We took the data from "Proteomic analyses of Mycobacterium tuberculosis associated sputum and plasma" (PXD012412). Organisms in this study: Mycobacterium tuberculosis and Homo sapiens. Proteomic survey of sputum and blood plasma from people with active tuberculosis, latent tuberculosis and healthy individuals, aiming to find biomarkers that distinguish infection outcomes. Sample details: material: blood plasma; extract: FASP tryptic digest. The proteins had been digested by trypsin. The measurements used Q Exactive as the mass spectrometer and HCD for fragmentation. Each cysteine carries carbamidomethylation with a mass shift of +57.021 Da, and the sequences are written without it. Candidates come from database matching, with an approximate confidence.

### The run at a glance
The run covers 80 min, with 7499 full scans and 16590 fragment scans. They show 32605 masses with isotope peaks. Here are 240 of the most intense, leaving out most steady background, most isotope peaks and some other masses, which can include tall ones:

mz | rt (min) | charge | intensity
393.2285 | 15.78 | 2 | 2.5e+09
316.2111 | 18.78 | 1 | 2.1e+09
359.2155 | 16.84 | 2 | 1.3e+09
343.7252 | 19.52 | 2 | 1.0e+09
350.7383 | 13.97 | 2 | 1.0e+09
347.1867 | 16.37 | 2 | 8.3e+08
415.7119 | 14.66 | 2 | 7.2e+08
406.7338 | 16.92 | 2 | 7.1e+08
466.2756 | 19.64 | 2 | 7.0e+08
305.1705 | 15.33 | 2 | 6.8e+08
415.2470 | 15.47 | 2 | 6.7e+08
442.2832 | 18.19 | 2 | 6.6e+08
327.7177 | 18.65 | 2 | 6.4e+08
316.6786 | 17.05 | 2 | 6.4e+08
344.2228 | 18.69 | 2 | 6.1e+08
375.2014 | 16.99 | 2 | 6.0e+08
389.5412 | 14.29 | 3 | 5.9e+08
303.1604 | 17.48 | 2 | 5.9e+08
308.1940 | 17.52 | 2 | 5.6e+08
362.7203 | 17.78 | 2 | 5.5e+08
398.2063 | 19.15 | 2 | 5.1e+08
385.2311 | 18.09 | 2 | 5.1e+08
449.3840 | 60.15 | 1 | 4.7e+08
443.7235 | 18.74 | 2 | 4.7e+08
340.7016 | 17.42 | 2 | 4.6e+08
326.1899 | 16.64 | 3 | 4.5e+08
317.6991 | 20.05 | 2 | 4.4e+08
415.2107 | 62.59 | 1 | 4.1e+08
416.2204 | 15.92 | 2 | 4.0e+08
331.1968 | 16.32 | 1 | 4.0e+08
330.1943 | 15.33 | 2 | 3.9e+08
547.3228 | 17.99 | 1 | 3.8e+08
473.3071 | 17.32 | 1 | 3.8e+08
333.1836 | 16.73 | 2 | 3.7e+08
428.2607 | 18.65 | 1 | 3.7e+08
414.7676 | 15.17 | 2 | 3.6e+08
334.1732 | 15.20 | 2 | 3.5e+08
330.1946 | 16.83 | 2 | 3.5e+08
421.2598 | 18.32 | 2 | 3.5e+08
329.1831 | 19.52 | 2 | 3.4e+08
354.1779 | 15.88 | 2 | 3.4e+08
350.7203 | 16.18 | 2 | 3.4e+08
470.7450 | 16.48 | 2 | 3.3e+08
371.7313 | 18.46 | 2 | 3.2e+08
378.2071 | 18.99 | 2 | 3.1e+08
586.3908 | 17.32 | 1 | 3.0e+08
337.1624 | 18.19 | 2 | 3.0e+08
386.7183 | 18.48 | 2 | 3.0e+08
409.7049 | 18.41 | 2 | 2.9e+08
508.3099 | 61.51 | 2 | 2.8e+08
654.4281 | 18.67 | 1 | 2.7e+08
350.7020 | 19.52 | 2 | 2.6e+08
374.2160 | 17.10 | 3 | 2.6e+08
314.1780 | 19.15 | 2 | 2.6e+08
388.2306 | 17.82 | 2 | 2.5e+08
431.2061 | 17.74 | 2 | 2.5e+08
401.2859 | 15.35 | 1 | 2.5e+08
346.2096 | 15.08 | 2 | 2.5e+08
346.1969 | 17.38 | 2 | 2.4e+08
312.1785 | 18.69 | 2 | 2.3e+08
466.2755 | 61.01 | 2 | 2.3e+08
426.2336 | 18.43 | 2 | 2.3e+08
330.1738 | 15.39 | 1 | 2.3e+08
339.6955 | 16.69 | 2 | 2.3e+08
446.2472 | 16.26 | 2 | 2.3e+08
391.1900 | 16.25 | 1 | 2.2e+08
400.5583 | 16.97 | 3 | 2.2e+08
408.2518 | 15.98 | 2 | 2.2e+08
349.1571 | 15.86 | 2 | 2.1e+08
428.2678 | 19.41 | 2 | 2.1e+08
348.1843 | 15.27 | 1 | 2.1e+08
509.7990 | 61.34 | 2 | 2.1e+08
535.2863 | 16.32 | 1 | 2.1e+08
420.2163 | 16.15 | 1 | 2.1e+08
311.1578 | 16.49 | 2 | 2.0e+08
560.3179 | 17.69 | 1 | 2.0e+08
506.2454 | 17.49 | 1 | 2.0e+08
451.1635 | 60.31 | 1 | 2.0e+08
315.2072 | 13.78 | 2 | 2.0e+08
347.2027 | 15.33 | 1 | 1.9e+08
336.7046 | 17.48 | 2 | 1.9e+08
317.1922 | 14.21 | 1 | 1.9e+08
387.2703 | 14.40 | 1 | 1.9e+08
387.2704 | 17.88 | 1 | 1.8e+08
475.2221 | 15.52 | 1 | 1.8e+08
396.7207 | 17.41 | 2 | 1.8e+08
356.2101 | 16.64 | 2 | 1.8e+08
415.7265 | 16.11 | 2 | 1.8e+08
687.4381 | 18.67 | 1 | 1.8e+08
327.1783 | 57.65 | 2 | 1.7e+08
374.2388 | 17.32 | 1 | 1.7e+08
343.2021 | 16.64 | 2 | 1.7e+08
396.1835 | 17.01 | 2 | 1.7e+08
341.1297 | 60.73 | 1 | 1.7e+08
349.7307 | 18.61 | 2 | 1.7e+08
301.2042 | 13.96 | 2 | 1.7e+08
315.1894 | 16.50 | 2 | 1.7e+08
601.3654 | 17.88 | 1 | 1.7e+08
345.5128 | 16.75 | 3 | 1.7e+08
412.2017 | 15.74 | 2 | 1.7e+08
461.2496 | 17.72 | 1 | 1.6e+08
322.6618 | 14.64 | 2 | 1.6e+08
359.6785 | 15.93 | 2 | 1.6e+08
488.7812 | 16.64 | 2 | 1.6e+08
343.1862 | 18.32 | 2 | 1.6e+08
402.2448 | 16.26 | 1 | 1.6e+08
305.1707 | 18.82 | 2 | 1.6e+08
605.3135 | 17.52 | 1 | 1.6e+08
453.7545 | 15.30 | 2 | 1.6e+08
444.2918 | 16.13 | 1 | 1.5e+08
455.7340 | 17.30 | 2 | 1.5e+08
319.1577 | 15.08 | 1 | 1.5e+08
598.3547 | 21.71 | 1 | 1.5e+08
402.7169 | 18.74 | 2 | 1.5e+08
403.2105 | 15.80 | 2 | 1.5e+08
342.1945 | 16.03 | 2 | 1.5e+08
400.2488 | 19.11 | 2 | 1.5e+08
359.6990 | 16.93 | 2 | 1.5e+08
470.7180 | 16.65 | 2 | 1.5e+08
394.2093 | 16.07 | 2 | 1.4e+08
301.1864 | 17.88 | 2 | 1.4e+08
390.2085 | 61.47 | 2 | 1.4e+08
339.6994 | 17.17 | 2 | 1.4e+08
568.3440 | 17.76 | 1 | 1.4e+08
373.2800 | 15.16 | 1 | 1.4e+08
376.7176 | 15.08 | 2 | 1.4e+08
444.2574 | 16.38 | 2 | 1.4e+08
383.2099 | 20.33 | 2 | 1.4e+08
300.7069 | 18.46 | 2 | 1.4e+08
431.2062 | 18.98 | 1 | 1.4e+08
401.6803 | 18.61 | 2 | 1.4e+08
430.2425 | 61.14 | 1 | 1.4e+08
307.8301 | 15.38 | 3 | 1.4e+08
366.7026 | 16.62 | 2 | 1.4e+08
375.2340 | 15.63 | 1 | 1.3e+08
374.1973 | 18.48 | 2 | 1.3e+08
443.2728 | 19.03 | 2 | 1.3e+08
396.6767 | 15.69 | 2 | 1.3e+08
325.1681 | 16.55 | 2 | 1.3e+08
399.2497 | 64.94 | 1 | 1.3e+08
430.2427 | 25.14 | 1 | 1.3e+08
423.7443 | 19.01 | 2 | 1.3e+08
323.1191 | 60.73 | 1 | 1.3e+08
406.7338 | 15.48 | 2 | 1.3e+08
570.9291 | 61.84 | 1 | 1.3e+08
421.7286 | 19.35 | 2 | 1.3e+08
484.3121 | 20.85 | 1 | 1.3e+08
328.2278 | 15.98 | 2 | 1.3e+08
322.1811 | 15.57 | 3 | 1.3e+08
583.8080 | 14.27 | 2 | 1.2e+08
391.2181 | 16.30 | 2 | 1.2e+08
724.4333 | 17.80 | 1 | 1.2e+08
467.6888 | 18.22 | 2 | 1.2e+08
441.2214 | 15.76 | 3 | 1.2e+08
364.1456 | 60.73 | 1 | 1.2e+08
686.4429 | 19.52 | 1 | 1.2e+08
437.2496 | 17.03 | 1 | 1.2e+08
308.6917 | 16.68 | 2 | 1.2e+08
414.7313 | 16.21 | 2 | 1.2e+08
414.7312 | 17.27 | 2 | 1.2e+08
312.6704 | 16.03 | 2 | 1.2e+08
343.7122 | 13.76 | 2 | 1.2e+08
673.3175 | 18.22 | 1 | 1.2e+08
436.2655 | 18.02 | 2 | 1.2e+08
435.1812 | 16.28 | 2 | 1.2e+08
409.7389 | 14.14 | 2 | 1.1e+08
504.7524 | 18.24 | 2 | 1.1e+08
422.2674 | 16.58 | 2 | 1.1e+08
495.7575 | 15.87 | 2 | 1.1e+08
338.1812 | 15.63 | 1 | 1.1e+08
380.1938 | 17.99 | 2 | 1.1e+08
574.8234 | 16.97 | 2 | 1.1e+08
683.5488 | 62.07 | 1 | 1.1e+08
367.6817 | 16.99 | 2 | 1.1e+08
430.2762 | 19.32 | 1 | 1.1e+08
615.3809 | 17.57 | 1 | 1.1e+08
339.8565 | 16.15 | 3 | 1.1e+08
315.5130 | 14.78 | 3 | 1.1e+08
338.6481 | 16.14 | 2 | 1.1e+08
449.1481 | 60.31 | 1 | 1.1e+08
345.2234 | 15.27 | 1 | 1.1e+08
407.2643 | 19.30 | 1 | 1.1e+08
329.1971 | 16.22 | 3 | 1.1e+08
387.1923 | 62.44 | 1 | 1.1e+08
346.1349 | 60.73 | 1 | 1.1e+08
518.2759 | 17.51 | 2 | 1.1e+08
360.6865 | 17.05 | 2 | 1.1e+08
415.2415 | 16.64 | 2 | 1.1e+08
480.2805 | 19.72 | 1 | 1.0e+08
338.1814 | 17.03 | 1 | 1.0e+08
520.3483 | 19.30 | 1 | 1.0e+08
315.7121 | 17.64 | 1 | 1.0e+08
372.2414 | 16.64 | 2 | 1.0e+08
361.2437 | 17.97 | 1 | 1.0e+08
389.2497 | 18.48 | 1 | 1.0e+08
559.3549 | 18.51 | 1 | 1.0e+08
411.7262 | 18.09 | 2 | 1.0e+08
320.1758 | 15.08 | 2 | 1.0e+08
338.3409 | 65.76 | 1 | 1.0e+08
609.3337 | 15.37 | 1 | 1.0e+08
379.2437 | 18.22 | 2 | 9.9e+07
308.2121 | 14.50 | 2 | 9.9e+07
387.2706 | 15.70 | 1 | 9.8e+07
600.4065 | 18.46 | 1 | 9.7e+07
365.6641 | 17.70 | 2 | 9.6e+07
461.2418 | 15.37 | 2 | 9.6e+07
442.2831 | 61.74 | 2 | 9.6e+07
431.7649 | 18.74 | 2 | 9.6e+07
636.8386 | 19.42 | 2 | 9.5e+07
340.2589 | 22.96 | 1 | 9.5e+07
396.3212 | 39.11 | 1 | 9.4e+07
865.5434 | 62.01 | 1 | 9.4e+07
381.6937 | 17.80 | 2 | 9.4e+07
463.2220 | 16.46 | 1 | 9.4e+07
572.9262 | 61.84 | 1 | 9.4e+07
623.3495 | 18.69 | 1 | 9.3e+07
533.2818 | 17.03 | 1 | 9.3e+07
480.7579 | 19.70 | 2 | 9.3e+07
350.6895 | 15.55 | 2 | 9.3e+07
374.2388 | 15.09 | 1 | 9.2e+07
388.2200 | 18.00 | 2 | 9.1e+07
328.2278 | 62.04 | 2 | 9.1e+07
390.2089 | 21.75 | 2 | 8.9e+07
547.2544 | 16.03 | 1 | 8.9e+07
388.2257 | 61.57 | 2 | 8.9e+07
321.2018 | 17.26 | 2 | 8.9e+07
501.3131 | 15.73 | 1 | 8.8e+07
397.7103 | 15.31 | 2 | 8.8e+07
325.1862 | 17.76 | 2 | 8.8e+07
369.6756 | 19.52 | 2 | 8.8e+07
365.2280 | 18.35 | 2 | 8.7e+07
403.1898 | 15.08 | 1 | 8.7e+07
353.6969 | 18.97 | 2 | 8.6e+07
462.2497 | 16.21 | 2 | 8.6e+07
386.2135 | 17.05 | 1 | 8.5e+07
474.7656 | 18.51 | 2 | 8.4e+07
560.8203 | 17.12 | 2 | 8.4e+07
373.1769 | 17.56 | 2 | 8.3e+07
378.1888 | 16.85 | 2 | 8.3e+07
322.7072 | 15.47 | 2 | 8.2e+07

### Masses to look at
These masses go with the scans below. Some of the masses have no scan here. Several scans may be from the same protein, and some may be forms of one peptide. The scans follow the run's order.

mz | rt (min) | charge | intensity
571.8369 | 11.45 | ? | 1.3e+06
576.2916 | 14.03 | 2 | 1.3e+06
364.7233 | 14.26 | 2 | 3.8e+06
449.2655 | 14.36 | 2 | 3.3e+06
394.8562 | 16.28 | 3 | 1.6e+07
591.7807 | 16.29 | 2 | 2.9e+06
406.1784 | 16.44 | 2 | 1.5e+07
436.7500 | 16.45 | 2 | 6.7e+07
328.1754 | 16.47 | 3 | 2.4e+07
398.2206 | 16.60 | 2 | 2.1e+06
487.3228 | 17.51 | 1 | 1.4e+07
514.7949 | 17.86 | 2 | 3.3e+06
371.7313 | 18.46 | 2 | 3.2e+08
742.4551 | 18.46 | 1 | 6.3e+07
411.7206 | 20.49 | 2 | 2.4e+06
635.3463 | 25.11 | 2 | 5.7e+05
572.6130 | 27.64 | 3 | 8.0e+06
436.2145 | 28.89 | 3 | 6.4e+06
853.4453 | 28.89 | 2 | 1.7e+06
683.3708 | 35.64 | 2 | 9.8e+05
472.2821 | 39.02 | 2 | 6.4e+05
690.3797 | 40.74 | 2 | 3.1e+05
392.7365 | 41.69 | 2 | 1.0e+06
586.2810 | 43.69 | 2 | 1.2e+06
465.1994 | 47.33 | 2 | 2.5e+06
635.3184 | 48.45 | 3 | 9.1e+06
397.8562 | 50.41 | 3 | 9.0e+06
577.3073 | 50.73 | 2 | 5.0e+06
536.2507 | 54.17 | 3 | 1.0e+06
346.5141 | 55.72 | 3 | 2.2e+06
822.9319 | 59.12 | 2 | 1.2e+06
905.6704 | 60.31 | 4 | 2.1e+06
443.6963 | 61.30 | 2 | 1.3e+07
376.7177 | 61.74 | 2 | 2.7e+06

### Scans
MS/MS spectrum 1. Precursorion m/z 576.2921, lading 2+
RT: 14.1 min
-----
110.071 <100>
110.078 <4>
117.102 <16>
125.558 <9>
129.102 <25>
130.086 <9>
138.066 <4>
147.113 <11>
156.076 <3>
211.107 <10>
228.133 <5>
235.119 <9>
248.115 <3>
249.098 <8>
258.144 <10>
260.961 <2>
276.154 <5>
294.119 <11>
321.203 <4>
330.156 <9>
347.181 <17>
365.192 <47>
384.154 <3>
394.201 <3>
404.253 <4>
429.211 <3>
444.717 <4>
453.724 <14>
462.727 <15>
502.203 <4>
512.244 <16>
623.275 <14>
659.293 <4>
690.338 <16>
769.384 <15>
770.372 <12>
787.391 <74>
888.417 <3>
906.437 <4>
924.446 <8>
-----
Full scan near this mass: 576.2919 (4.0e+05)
Marked peaks: 110.071 = imm. H; 129.102 = y(1)-H2O; 130.086 = y(1)-NH3; 147.113 = y(1); 211.107 = b(2)-NH3; 228.133 = b(2); 235.119 = HP internal; 258.144 = y(2)-H2O; 276.154 = y(2); 347.181 = b(3)-H2O; 365.192 = b(3); 394.201 = y(7)++; 404.253 = y(3); 453.724 = y(8)-H2O++; 462.727 = y(8)++; 512.244 = PN[Deamidated]GNK internal; 690.338 = y(6); 769.384 = y(7)-H2O; 770.372 = y(7)-NH3; 787.391 = y(7); 906.437 = y(8)-H2O; 924.446 = y(8)
Proposed peptides:
1. VQHPN[Deamidated]GNKEK	50%
2. VQHPNGN[Deamidated]KEK	40%
Same sequence; the site is what is uncertain.
From: Immunoglobulin heavy constant mu (IGHM, P01871)

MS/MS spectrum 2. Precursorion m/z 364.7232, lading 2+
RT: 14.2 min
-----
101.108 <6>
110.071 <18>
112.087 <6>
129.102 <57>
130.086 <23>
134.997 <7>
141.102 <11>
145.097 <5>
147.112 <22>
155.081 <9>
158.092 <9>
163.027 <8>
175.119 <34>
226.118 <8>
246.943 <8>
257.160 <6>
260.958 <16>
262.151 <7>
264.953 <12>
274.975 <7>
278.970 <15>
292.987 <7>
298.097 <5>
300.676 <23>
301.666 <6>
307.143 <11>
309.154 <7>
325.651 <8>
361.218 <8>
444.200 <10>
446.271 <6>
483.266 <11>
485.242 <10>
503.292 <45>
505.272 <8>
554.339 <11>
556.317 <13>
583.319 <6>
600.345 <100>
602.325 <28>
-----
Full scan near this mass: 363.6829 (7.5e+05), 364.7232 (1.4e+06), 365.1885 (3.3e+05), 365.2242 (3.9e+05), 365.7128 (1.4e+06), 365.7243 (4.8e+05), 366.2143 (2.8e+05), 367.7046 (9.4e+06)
Marked peaks: 101.108 = a(1); 112.087 = imm. R-NH3; 158.092 = y(1)-NH3; 175.119 = y(1); 300.676 = y(6)++; 446.271 = y(4); 503.292 = y(5); 583.319 = y(6)-NH3; 600.345 = y(6)
Proposed peptides:
1. KPGLTGR	99%
From: E3 ubiquitin-protein ligase UBR2 (UBR2, Q8IWV8)

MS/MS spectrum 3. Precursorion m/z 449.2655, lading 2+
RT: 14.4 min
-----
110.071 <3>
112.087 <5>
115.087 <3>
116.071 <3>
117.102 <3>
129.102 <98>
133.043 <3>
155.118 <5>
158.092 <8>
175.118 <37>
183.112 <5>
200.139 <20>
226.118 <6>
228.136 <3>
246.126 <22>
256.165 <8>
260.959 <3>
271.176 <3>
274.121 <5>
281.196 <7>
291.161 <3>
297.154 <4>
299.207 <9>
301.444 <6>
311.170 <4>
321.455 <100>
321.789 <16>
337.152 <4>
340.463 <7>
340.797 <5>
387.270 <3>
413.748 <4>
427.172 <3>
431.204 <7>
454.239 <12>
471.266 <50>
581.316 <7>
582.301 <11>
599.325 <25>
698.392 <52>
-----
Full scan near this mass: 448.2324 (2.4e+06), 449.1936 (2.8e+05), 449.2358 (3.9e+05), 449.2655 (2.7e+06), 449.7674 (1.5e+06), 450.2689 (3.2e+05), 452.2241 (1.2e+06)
Marked peaks: 112.087 = imm. R-NH3; 158.092 = y(1)-NH3; 175.118 = y(1); 183.112 = b(2)-NH3; 200.139 = b(2); 226.118 = QP internal; 228.136 = VQ internal; 281.196 = b(3)-H2O; 297.154 = PQA internal; 299.207 = b(3); 413.748 = y(7)++; 454.239 = y(4)-NH3; 471.266 = y(4); 582.301 = y(5)-NH3; 599.325 = y(5); 698.392 = y(6)
Proposed peptides:
1. AKVQPQAR	99%
From: Carboxypeptidase N catalytic chain (CPN1, P15169)

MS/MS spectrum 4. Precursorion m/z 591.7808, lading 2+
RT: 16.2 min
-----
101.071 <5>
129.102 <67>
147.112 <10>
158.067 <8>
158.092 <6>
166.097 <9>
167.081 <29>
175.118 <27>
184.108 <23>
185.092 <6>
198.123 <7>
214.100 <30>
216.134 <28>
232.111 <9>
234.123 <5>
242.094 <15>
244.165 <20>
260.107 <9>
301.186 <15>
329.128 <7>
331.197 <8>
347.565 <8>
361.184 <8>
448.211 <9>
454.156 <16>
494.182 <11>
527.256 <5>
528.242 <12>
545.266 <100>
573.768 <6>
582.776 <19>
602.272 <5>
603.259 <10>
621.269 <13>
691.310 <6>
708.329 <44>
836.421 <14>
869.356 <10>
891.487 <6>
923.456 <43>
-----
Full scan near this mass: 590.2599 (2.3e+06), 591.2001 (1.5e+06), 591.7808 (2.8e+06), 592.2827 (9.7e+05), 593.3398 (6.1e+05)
Marked peaks: 101.071 = a(1); 158.092 = y(1)-NH3; 167.081 = PS-H2O internal; 175.118 = y(1); 185.092 = PS internal; 198.123 = SK-H2O internal; 216.134 = SK internal; 232.111 = a(2); 242.094 = b(2)-H2O; 260.107 = b(2); 329.128 = b(3)-H2O; 361.184 = y(3); 448.211 = y(4); 527.256 = y(5)-H2O; 528.242 = y(5)-NH3; 545.266 = y(5); 582.776 = precursor-H2O++; 621.269 = b(5)-NH3; 691.310 = y(6)-NH3; 708.329 = y(6); 836.421 = y(7); 923.456 = y(8)
Proposed peptides:
1. QMSKYPSGER	99%
From: Complement factor H (CFH, P08603) (or a close relative)

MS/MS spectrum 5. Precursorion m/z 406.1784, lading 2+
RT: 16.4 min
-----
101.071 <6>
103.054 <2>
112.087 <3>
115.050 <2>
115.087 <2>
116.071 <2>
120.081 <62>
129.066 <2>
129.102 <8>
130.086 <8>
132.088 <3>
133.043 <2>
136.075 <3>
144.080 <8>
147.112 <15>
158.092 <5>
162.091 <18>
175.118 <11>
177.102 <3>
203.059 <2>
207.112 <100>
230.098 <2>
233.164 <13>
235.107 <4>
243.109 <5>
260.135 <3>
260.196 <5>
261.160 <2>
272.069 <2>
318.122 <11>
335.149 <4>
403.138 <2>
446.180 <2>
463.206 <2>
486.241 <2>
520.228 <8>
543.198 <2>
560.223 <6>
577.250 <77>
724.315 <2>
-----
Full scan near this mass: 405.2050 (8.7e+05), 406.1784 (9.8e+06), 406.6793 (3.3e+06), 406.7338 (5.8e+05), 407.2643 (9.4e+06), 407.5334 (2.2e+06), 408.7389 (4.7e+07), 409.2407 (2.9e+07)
Marked peaks: 101.071 = imm. Q; 112.087 = imm. R-NH3; 115.050 = GG internal; 120.081 = imm. F; 133.043 = imm. C(cam); 158.092 = y(1)-NH3; 175.118 = y(1); 207.112 = a(2); 235.107 = b(2); 243.109 = GGQ internal; 318.122 = y(2)-NH3; 335.149 = y(2); 403.138 = GGQC internal; 446.180 = y(3)-NH3; 463.206 = y(3); 520.228 = y(4); 560.223 = y(5)-NH3; 577.250 = y(5); 724.315 = y(6)
Proposed peptides:
1. SFGGQCR	99%
From: Complement component C7 (C7, P10643)

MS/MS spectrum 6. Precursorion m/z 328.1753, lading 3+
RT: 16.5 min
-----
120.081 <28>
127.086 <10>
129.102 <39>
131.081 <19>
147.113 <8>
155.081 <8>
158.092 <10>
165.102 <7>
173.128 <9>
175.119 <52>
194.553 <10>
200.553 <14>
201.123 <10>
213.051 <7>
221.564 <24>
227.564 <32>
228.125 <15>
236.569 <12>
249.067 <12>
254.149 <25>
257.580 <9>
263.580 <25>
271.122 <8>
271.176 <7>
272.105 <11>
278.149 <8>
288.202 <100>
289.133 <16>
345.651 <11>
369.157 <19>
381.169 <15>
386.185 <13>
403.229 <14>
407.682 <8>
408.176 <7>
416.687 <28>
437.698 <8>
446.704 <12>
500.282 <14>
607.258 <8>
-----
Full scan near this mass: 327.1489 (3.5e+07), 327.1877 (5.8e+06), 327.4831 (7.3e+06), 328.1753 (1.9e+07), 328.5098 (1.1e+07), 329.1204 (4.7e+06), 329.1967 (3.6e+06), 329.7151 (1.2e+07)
Marked peaks: 158.092 = y(1)-NH3; 175.119 = y(1); 271.122 = b(2)-H2O; 271.176 = y(2)-NH3; 272.105 = b(2)-NH3; 288.202 = y(2); 289.133 = b(2); 369.157 = b(3)-NH3; 386.185 = b(3); 403.229 = y(3); 500.282 = y(4)
Proposed peptides:
1. CKPPPDIR	95%
From: C4b-binding protein alpha chain (C4BPA, P04003)

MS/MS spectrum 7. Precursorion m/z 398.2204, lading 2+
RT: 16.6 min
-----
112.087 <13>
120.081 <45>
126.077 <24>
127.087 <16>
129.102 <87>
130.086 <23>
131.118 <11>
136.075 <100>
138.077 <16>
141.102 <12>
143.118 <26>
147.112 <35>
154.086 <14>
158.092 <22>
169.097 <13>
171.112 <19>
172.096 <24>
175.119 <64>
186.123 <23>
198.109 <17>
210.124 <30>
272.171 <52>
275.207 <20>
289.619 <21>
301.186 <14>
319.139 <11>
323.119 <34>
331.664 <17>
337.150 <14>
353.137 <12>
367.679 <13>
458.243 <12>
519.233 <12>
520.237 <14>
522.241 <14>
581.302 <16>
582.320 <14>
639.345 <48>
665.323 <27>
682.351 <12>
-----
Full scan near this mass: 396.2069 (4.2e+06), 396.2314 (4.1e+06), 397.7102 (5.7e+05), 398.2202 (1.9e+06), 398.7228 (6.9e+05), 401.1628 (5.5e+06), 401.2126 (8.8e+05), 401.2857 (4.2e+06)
Marked peaks: 129.102 = a(1); 130.086 = y(1)-NH3; 136.075 = imm. Y; 147.112 = y(1); 186.123 = a(2); 275.207 = y(2); 582.320 = y(5); 639.345 = y(6)
Proposed peptides:
1. [Carbamyl]-IGGSYKK	85%
From: Ceruloplasmin (CP, P00450)

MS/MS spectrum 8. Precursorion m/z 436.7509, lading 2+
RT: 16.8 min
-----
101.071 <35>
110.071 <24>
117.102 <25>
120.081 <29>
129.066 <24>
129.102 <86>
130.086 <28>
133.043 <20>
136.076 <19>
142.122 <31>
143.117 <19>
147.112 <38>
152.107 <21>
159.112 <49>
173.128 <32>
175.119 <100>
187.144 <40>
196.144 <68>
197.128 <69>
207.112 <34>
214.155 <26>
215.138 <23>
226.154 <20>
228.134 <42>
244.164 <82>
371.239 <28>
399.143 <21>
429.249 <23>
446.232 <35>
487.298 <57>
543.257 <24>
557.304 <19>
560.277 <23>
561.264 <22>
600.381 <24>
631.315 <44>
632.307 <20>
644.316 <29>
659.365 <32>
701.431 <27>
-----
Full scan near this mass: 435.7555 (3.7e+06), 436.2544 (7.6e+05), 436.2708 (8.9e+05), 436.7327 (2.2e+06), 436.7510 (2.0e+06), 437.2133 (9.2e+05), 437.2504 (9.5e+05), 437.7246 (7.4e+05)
Marked peaks: 101.071 = imm. Q; 129.102 = y(1)-H2O; 130.086 = y(1)-NH3; 147.112 = y(1); 226.154 = y(2)-H2O; 244.164 = y(2); 487.298 = y(4); 600.381 = y(5); 701.431 = y(6)
Proposed peptides:
1. [Carbamyl]-QTISRPK	85%
From: Immunoglobulin heavy constant mu (IGHM, P01871) (or a close relative)

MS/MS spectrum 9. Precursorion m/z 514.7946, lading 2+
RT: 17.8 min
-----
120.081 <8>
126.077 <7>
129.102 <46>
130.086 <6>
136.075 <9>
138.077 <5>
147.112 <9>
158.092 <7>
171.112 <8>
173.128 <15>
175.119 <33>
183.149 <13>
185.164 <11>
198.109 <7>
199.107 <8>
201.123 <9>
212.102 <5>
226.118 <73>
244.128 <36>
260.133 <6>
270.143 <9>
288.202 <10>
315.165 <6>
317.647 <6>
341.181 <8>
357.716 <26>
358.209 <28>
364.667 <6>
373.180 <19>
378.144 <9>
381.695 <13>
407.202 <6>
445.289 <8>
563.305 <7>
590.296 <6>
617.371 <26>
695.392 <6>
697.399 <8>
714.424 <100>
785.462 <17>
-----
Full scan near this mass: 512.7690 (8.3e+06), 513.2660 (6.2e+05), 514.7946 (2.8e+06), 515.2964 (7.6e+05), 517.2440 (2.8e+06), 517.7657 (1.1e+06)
Marked peaks: 158.092 = y(1)-NH3; 171.112 = PT-CO internal; 175.119 = y(1); 199.107 = PT internal; 226.118 = b(2)-H2O; 244.128 = b(2); 270.143 = APT internal; 315.165 = b(3); 341.181 = APTA internal; 357.716 = y(7)++; 445.289 = y(4); 617.371 = y(6); 697.399 = y(7)-NH3; 714.424 = y(7); 785.462 = y(8)
Proposed peptides:
1. [Carbamyl]-SLAPTAAAKR	85%
From: Inter-alpha-trypsin inhibitor heavy chain H2 (ITIH2, P19823)

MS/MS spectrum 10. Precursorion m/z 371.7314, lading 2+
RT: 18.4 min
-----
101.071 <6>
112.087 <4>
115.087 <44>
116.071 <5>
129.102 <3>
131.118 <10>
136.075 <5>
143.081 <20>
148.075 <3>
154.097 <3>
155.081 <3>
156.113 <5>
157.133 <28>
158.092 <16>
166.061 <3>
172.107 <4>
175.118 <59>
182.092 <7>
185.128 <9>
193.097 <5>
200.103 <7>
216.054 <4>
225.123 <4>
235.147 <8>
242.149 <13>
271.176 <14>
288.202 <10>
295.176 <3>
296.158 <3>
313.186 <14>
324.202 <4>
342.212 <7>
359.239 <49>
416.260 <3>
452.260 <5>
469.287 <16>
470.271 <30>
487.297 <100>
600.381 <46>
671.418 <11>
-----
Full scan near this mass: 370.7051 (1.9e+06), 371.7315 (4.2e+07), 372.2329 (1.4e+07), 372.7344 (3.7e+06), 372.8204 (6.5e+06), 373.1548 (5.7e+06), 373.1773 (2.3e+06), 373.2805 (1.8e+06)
Marked peaks: 101.071 = imm. Q; 112.087 = imm. R-NH3; 115.087 = a(2); 143.081 = b(2); 157.133 = AI-CO internal; 158.092 = y(1)-NH3; 172.107 = QA-CO internal; 175.118 = y(1); 185.128 = AI internal; 200.103 = QA internal; 242.149 = IQ internal; 271.176 = y(2)-NH3; 288.202 = y(2); 313.186 = AIQ internal; 342.212 = y(3)-NH3; 359.239 = y(3); 469.287 = y(4)-H2O; 470.271 = y(4)-NH3; 487.297 = y(4); 600.381 = y(5); 671.418 = y(6)
Proposed peptides:
1. AAIQALR	99%
From: Apolipoprotein B-100 (APOB, P04114) (or a close relative)

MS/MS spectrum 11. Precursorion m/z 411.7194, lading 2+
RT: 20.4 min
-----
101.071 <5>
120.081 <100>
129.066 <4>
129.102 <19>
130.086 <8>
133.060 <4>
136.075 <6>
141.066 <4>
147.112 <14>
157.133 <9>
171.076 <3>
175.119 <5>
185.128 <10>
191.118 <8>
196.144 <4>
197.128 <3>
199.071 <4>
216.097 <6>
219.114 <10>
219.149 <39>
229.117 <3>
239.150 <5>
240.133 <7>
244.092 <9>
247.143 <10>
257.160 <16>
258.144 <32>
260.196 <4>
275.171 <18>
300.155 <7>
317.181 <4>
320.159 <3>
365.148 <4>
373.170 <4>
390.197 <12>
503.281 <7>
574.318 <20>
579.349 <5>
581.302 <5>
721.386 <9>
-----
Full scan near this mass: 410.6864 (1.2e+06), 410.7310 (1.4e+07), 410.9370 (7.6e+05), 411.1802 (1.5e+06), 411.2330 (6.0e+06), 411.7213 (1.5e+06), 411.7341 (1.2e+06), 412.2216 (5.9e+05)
Marked peaks: 101.071 = imm. Q; 120.081 = imm. F; 129.102 = y(1)-H2O; 130.086 = y(1)-NH3; 147.112 = y(1); 191.118 = FA-CO internal; 219.114 = FA internal; 229.117 = DL internal; 257.160 = y(2)-H2O; 258.144 = y(2)-NH3; 275.171 = y(2); 300.155 = ADL internal; 320.159 = b(3); 503.281 = y(4); 574.318 = y(5); 721.386 = y(6)
Proposed peptides:
1. TFADLQK	90%
2. TFALDQK	10%
Two adjacent residues could be the other way round.
From: Leucine-rich repeat and fibronectin type-III domain-containing protein 2 (LRFN2, Q9ULH4)

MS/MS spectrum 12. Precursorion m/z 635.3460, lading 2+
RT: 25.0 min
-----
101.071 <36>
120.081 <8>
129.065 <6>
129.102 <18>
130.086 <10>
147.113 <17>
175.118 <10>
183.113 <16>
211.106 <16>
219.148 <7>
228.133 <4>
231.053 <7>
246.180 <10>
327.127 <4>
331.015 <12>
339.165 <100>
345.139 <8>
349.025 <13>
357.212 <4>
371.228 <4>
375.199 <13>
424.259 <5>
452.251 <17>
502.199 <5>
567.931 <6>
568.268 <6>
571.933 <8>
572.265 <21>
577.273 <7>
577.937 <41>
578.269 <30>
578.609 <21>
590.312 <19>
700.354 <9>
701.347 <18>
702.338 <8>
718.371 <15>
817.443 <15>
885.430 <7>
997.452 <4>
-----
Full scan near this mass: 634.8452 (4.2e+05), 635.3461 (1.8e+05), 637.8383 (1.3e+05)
Marked peaks: 175.118 = y(1); 700.354 = y(6)-H2O; 701.347 = y(6)-NH3; 718.371 = y(6)
Proposed peptides:
1. KPDIPDVVETR as its M+1 isotope	40%
2. RTTVENPSPIR	5%
More than one sequence is compatible with the scan.
From: Uncharacterized protein (ERS007661_00925, A0A0T9CAM3, Mycobacterium tuberculosis), if the peptide is right

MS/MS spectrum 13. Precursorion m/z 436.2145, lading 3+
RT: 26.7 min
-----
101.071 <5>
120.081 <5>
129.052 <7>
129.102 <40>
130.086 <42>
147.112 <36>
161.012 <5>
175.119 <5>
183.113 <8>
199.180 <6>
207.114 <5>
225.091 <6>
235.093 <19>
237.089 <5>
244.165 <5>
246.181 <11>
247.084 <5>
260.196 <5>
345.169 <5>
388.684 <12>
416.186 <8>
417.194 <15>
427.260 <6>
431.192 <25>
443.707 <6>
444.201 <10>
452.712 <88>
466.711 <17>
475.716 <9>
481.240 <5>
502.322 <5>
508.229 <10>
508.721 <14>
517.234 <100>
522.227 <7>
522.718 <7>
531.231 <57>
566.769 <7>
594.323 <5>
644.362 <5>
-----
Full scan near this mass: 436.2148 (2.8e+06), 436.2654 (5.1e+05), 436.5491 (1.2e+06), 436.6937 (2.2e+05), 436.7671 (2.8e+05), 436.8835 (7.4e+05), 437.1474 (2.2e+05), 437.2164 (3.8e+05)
Marked peaks: none made
Proposed peptides: no peptide assigned

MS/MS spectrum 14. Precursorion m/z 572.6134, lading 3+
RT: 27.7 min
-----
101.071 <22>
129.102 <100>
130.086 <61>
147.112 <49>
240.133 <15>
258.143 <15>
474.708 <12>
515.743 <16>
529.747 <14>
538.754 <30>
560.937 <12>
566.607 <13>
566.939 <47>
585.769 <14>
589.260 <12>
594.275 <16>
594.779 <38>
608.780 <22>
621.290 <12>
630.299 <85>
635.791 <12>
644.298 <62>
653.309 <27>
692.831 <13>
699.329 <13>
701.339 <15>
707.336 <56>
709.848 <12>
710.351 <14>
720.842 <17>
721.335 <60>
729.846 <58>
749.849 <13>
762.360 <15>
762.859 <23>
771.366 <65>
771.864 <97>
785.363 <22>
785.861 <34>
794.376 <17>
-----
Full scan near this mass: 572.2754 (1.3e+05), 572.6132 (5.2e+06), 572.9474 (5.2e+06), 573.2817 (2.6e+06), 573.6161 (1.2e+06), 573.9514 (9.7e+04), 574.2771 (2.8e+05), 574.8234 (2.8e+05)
Marked peaks: none made
Proposed peptides: unknown

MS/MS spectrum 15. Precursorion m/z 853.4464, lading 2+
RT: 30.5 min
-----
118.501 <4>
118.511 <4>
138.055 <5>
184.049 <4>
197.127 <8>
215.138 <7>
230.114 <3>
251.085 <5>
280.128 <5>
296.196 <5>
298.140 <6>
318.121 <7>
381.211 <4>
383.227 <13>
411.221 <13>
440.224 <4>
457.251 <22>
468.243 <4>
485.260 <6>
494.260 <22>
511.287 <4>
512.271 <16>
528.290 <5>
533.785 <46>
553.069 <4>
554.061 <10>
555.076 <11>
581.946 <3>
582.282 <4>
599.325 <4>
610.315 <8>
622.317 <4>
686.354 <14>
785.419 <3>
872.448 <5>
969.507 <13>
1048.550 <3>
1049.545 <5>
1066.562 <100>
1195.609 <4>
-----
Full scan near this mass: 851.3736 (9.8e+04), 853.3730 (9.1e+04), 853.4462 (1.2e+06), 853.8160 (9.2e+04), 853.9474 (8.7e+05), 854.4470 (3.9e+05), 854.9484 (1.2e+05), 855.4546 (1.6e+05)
Marked peaks: 494.260 = b(5)-NH3; 511.287 = b(5); 622.317 = b(6)-H2O; 1048.550 = y(8)-NH3; 1049.545 = y(8)-NH3 13C
Proposed peptides:
1. NVPVTEENKKEYVR as its M+1 isotope	35%
2. NVPVTEEN[Deamidated]KKEYVR	20%
A deamidated peptide is hard to tell from a heavier isotope of the unmodified one.
From: E3 ubiquitin-protein ligase SMURF1 (SMURF1, Q9HCE7), if the peptide is right

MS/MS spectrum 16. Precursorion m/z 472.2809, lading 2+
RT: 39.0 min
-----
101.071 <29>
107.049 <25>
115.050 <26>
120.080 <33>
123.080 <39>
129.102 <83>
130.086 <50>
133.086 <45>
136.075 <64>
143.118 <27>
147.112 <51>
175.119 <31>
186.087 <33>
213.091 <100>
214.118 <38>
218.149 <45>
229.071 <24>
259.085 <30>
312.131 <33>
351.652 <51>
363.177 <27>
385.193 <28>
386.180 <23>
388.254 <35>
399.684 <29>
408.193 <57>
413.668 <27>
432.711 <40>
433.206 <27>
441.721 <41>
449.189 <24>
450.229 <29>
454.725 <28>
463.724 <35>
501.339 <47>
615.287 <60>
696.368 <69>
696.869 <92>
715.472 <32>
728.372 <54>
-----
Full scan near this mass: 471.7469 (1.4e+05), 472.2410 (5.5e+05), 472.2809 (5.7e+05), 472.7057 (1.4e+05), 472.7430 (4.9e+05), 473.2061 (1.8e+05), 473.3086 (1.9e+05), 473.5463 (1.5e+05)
Marked peaks: 101.071 = imm. Q; 129.102 = y(1)-H2O; 130.086 = y(1)-NH3; 147.112 = y(1); 218.149 = y(2); 312.131 = b(3)-H2O; 388.254 = y(4); 501.339 = y(5); 715.472 = y(7)
Proposed peptides:
1. [Carbamyl]-GQTLLAVAK	80%
From: Leucine-rich alpha-2-glycoprotein (LRG1, P02750), if the peptide is right

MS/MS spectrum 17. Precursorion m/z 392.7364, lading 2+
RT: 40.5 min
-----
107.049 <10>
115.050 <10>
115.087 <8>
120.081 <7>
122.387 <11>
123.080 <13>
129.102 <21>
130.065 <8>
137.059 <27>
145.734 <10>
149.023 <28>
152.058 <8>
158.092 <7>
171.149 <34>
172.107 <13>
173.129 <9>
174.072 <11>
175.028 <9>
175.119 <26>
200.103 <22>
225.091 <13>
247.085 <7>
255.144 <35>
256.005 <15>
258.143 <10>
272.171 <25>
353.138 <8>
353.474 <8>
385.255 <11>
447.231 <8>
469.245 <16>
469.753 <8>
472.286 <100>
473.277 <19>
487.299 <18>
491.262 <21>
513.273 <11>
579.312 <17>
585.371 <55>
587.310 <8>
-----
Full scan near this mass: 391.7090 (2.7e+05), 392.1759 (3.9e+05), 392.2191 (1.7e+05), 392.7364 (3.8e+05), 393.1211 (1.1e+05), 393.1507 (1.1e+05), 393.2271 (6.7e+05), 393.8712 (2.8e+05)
Marked peaks: 158.092 = y(1)-NH3; 172.107 = a(2); 175.119 = y(1); 200.103 = b(2); 255.144 = y(2)-NH3; 272.171 = y(2); 385.255 = y(3); 472.286 = y(4); 585.371 = y(5)
Proposed peptides:
1. [Carbamyl]-GVISIPR	85%
From: Apolipoprotein B-100 (APOB, P04114)

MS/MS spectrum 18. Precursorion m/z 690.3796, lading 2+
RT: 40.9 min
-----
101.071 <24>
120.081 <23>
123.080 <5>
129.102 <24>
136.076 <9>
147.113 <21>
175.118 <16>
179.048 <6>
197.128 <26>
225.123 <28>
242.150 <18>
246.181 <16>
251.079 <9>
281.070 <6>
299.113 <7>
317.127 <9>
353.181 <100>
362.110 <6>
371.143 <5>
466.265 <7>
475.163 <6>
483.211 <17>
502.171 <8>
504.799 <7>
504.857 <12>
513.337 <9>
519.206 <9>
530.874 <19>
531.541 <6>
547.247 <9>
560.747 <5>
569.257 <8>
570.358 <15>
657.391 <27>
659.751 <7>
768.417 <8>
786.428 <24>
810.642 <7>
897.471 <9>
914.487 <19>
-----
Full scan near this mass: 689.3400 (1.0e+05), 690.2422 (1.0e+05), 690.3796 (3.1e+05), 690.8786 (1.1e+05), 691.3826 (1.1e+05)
Marked peaks: none made
Proposed peptides: not identified

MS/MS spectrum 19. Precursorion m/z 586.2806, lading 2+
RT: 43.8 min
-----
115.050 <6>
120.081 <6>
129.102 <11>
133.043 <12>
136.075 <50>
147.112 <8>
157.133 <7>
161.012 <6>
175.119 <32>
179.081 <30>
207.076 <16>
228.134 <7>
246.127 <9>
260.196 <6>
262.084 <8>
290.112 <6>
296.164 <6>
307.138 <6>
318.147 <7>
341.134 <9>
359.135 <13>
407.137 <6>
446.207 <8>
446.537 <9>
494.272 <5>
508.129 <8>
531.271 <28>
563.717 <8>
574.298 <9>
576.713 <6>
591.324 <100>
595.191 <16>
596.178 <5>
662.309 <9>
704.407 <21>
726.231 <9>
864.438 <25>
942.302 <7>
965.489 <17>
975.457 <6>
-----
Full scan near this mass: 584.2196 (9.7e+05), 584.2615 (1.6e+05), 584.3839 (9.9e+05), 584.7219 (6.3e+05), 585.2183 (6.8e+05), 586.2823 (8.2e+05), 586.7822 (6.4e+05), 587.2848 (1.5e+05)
Marked peaks: 133.043 = imm. C(cam); 136.075 = imm. Y; 175.119 = y(1); 179.081 = a(1); 207.076 = b(1); 262.084 = TC internal; 290.112 = b(2)-H2O; 296.164 = y(5)++; 318.147 = PGY internal; 494.272 = y(4); 574.298 = y(5)-NH3; 591.324 = y(5); 704.407 = y(6); 864.438 = y(7); 965.489 = y(8)
Proposed peptides:
1. [Carbamyl]-YTCLPGYVR	90%
From: C4b-binding protein alpha chain (C4BPA, P04003)

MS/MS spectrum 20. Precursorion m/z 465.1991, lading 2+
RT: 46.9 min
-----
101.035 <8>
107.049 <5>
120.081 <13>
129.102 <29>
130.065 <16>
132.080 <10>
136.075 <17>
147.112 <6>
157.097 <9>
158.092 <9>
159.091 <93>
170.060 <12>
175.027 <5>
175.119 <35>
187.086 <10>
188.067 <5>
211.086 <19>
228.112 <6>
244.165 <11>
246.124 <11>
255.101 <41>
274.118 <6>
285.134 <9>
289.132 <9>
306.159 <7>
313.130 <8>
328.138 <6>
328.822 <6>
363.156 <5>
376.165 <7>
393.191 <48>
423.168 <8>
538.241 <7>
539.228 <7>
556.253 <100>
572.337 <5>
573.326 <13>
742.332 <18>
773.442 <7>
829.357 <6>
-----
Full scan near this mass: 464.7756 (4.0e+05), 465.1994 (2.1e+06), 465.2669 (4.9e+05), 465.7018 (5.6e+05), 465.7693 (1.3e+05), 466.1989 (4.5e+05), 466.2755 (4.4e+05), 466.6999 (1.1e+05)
Marked peaks: 101.035 = b(1); 136.075 = imm. Y; 158.092 = y(1)-NH3; 159.091 = imm. W; 175.119 = y(1); 188.067 = b(2); 246.124 = SW-CO internal; 274.118 = SW internal; 289.132 = y(2)-NH3; 306.159 = y(2); 363.156 = y(5)-NH3++; 376.165 = y(3)-NH3; 393.191 = y(3); 538.241 = y(4)-H2O; 539.228 = y(4)-NH3; 556.253 = y(4); 742.332 = y(5); 829.357 = y(6)
Proposed peptides:
1. [Carbamyl]-GSWYSMR	90%
From: Fibrinogen beta chain (FGB, P02675)

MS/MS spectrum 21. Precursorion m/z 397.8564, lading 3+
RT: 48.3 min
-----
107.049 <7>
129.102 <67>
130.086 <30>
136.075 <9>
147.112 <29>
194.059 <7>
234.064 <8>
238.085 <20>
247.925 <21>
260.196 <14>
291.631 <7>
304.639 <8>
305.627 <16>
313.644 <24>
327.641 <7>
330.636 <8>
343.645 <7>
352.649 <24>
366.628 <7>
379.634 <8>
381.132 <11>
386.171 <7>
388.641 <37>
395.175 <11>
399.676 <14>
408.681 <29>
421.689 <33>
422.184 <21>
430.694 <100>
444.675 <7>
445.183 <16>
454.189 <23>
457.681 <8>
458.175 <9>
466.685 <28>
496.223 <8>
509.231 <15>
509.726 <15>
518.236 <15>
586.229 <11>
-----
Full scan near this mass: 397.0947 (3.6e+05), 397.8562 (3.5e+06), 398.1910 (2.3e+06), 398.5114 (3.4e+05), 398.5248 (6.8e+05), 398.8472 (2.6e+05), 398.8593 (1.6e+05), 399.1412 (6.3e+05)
Marked peaks: 129.102 = y(1)-H2O; 130.086 = y(1)-NH3; 136.075 = imm. Y; 147.112 = y(1)
Proposed peptides:
1. KDITKEEYK with a calcium ion in place of two protons (+37.947 Da); the site is not settled	30%
2. NVQTECEALK	5%
More than one sequence is compatible with the scan.
From: Protein SCAF11 (SCAF11, Q99590) (or a close relative), if the peptide is right

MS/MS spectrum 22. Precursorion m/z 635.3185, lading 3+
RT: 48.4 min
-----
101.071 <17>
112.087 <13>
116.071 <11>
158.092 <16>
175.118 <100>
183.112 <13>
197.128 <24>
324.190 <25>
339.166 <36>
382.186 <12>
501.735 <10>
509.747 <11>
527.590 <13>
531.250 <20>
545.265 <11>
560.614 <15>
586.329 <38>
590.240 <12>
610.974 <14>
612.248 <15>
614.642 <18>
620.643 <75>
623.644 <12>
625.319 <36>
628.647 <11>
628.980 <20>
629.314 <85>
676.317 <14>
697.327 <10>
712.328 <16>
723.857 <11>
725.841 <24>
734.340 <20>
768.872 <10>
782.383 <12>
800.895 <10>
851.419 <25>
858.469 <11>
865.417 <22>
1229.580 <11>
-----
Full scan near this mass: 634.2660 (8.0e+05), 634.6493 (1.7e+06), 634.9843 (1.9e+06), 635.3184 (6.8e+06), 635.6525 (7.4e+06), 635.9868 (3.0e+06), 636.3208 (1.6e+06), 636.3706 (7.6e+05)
Marked peaks: none made
Proposed peptides: no reliable match

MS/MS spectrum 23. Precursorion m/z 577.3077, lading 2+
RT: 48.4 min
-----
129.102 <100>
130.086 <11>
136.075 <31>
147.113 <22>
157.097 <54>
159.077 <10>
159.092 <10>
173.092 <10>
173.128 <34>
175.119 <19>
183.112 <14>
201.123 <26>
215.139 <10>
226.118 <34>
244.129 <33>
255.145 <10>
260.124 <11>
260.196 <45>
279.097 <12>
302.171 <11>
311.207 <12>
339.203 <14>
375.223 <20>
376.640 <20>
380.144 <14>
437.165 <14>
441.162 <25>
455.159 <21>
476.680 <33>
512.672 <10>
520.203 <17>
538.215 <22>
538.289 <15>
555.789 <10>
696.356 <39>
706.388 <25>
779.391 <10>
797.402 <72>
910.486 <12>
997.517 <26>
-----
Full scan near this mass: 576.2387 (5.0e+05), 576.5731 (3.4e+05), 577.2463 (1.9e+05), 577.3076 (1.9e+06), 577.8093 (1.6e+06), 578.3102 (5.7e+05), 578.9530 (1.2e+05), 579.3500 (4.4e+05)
Marked peaks: 129.102 = y(1)-H2O; 130.086 = y(1)-NH3; 136.075 = imm. Y; 147.113 = y(1); 226.118 = b(2)-H2O; 244.129 = b(2); 339.203 = b(3)-H2O; 696.356 = y(5); 779.391 = y(6)-H2O; 797.402 = y(6); 910.486 = y(7)
Proposed peptides:
1. KDITKEEYK	98%
From: Protein SCAF11 (SCAF11, Q99590) (or a close relative)

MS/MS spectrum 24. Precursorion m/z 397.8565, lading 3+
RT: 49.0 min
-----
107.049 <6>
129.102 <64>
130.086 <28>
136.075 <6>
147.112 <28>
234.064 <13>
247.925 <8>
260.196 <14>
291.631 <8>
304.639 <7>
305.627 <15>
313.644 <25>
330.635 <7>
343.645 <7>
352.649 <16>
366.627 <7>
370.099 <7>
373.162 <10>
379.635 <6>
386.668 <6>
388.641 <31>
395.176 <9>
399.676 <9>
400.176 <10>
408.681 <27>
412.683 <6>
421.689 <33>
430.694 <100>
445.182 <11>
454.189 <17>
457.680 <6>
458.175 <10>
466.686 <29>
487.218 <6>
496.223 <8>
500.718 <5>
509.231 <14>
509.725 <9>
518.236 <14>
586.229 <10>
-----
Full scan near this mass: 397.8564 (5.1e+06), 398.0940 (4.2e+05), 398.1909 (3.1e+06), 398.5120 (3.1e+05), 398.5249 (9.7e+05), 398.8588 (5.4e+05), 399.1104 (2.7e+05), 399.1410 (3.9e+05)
Marked peaks: 129.102 = y(1)-H2O; 130.086 = y(1)-NH3; 136.075 = imm. Y; 147.112 = y(1)
Proposed peptides:
1. KDITKEEYK and a calcium ion in place of two protons (+37.947 Da), position not fixed by the fragments	35%
2. PDM[Oxidation]QLESDLK	15%
More than one sequence is compatible with the scan.
From: Protein SCAF11 (SCAF11, Q99590) (or a close relative), if the peptide is right

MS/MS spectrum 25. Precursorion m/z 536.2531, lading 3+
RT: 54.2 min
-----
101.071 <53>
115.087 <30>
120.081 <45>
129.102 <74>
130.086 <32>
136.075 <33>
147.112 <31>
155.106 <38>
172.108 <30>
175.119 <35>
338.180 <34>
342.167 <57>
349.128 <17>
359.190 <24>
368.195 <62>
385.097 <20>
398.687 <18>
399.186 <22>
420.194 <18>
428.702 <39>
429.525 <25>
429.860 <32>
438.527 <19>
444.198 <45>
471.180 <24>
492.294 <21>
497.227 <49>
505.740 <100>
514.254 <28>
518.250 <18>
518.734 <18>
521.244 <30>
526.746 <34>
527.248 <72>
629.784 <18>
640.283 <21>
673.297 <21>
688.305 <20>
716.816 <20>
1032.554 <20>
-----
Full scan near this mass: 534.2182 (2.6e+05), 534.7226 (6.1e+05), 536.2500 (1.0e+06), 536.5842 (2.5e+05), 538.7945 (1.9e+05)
Marked peaks: none made
Proposed peptides: unknown

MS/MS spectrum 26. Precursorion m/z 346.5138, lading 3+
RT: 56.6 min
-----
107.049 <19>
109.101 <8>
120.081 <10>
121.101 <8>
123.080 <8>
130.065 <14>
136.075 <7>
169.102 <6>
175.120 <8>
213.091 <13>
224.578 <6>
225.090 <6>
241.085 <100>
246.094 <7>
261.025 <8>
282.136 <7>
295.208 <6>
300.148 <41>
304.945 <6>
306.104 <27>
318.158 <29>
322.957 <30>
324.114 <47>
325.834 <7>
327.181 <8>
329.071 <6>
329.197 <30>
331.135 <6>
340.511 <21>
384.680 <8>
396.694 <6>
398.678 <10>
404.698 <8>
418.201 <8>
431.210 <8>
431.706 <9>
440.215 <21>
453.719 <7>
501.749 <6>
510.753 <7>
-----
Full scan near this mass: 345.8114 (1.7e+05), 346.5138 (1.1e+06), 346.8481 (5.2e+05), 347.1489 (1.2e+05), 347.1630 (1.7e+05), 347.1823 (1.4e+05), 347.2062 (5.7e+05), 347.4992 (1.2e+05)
Marked peaks: none made
Proposed peptides: no confident match

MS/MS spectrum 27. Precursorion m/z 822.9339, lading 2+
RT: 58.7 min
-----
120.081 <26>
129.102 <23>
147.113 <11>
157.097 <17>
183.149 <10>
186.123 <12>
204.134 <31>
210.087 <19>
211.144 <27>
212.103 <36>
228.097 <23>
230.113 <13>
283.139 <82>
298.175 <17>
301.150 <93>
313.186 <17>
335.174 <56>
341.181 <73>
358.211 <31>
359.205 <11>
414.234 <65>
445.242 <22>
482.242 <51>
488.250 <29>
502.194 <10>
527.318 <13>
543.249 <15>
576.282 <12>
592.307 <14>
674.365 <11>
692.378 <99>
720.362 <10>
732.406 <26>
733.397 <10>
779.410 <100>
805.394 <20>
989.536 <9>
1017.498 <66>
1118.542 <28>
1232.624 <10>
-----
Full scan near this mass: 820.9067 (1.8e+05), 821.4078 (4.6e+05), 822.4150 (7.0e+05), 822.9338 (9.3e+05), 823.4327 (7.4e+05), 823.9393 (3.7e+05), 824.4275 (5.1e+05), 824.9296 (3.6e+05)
Marked peaks: 129.102 = y(1)-H2O; 147.113 = y(1); 212.103 = b(2)-H2O; 230.113 = b(2); 283.139 = b(3)-H2O; 301.150 = b(3); 414.234 = b(4); 527.318 = b(5); 592.307 = y(5); 720.362 = y(6); 1017.498 = y(9); 1118.542 = y(10)
Proposed peptides:
1. [Carbamyl]-VSALLTPAEQTGTWK	90%
From: Apolipoprotein B-100 (APOB, P04114)

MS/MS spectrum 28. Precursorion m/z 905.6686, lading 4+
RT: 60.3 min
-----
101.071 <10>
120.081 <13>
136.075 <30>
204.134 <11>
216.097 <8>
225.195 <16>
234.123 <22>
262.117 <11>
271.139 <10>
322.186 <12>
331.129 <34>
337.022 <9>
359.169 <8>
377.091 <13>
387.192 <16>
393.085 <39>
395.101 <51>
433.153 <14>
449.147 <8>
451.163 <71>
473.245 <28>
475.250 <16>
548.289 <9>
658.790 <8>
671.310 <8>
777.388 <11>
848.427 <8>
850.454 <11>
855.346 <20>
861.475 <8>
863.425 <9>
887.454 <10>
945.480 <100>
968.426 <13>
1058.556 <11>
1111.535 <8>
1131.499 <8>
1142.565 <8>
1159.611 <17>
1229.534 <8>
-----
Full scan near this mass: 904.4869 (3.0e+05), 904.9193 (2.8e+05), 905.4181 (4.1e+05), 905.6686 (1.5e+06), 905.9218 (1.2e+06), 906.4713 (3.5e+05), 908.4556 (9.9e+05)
Marked peaks: none made
Proposed peptides: unassigned

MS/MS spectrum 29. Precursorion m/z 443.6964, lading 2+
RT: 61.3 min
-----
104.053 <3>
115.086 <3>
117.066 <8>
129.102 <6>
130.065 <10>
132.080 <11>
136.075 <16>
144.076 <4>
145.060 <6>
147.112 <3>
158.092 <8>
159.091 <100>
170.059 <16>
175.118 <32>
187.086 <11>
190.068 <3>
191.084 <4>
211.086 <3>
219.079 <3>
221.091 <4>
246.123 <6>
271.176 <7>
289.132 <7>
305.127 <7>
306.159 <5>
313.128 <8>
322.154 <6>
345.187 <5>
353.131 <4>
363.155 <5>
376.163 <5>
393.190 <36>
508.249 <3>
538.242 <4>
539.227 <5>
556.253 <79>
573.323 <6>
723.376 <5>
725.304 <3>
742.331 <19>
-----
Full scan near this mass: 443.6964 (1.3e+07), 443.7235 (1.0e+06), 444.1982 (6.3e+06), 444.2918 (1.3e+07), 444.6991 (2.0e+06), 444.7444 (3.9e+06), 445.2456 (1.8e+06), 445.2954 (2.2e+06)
Against scan 20, this peptide measures about 43.01 Da lighter. Recurring here: that scan's y(1), y(2), y(3), y(4) and y(5). Moved by the same mass: scan 20's b(2) to 145.060.
Marked peaks: 104.053 = imm. M; 117.066 = a(2); 136.075 = imm. Y; 145.060 = b(2); 158.092 = y(1)-NH3; 159.091 = imm. W; 175.118 = y(1); 191.084 = SM-CO internal; 219.079 = SM internal; 289.132 = y(2)-NH3; 306.159 = y(2); 313.128 = b(3)-H2O; 363.155 = y(5)-NH3++; 376.163 = y(3)-NH3; 393.190 = y(3); 538.242 = y(4)-H2O; 539.227 = y(4)-NH3; 556.253 = y(4); 725.304 = y(5)-NH3; 742.331 = y(5)
Proposed peptides:
1. GSWYSMR	99%
From: Fibrinogen beta chain (FGB, P02675)

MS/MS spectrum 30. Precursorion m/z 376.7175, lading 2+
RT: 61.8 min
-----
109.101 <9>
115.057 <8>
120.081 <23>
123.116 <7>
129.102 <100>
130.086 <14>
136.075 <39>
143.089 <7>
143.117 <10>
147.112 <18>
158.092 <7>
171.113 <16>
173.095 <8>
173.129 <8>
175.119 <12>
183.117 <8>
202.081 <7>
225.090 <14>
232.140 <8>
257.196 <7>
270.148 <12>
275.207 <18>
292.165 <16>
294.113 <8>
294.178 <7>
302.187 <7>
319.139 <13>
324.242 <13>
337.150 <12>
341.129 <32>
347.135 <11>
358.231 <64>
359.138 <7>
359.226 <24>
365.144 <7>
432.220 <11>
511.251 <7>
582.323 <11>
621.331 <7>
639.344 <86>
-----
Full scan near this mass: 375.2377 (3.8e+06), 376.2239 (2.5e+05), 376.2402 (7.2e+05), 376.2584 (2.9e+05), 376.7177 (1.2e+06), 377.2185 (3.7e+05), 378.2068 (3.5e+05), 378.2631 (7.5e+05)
Compared with scan 7, this peptide measures about 43.01 Da lighter. The peaks in common include that scan's y(1), y(2), y(5) and y(6).
Marked peaks: 129.102 = y(1)-H2O; 130.086 = y(1)-NH3; 136.075 = imm. Y; 143.117 = a(2); 147.112 = y(1); 171.113 = b(2); 202.081 = GGS internal; 257.196 = y(2)-H2O; 275.207 = y(2); 365.144 = GGSY internal; 582.323 = y(5); 621.331 = y(6)-H2O; 639.344 = y(6)
Proposed peptides:
1. IGGSYKK	98%
From: Ceruloplasmin (CP, P00450)

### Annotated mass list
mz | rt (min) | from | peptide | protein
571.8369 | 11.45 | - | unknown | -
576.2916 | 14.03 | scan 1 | VQHPN[Deamidated]GNKEK (site uncertain) | IGHM
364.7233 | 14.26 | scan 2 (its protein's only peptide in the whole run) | KPGLTGR | UBR2 (rests on one peptide)
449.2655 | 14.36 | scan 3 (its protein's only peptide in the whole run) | AKVQPQAR | CPN1 (rests on one peptide)
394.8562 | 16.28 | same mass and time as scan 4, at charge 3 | QMSKYPSGER | CFH (or a close relative)
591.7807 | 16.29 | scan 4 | QMSKYPSGER | CFH (or a close relative)
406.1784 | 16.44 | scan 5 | SFGGQCR | C7
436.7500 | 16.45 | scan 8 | [Carbamyl]-QTISRPK | IGHM (or a close relative)
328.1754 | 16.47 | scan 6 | CKPPPDIR | C4BPA
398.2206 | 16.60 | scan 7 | [Carbamyl]-IGGSYKK | CP
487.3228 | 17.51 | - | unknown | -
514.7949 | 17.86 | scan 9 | [Carbamyl]-SLAPTAAAKR | ITIH2
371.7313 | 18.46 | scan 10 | AAIQALR | APOB (or a close relative)
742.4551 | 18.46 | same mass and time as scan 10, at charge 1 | AAIQALR | APOB (or a close relative)
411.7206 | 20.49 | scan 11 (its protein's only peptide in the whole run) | TFADLQK | LRFN2 (rests on one peptide)
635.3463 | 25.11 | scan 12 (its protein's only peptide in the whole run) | KPDIPDVVETR as its M+1 isotope (only a guess) | Uncharacterized protein (A0A0T9CAM3), if the peptide is right (rests on one peptide)
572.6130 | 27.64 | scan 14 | unknown | -
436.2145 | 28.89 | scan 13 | unknown | -
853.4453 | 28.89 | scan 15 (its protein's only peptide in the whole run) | NVPVTEENKKEYVR as its M+1 isotope (only a guess) | SMURF1, if the peptide is right (rests on one peptide)
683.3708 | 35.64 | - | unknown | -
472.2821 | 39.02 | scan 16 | [Carbamyl]-GQTLLAVAK (uncertain) | LRG1, if the peptide is right
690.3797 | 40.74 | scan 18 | unknown | -
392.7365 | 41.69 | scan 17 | [Carbamyl]-GVISIPR | APOB
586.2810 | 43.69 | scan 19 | [Carbamyl]-YTCLPGYVR | C4BPA
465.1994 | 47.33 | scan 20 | [Carbamyl]-GSWYSMR | FGB
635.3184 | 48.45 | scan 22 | unknown | -
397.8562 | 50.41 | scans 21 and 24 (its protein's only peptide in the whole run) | KDITKEEYK with a calcium ion in place of two protons (+37.947 Da); the site is not settled (only a guess) | SCAF11 (or a close relative), if the peptide is right (rests on one peptide)
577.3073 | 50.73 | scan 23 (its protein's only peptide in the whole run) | KDITKEEYK | SCAF11 (or a close relative) (rests on one peptide)
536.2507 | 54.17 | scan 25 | unknown | -
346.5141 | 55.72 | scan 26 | unknown | -
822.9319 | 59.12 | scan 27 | [Carbamyl]-VSALLTPAEQTGTWK | APOB
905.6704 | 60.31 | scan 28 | unknown | -
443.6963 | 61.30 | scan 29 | GSWYSMR | FGB
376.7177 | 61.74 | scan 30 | IGGSYKK | CP

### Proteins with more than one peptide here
- Scans 1 and 8: 2 peptides of Immunoglobulin heavy constant mu (IGHM, P01871). These scans cover residues 90-99 and 316-322 of its 474 residues. 1 of the peptides could also come from a close relative.
- Scans 6 and 19: 2 peptides of C4b-binding protein alpha chain (C4BPA, P04003). These scans cover residues 79-87 and 175-182 of its 597 residues.
- Scans 10, 17 and 27: 3 peptides of Apolipoprotein B-100 (APOB, P04114). These scans cover residues 526-532, 1122-1128 and 1968-1982 of its 4563 residues. 1 of the peptides could also come from a close relative.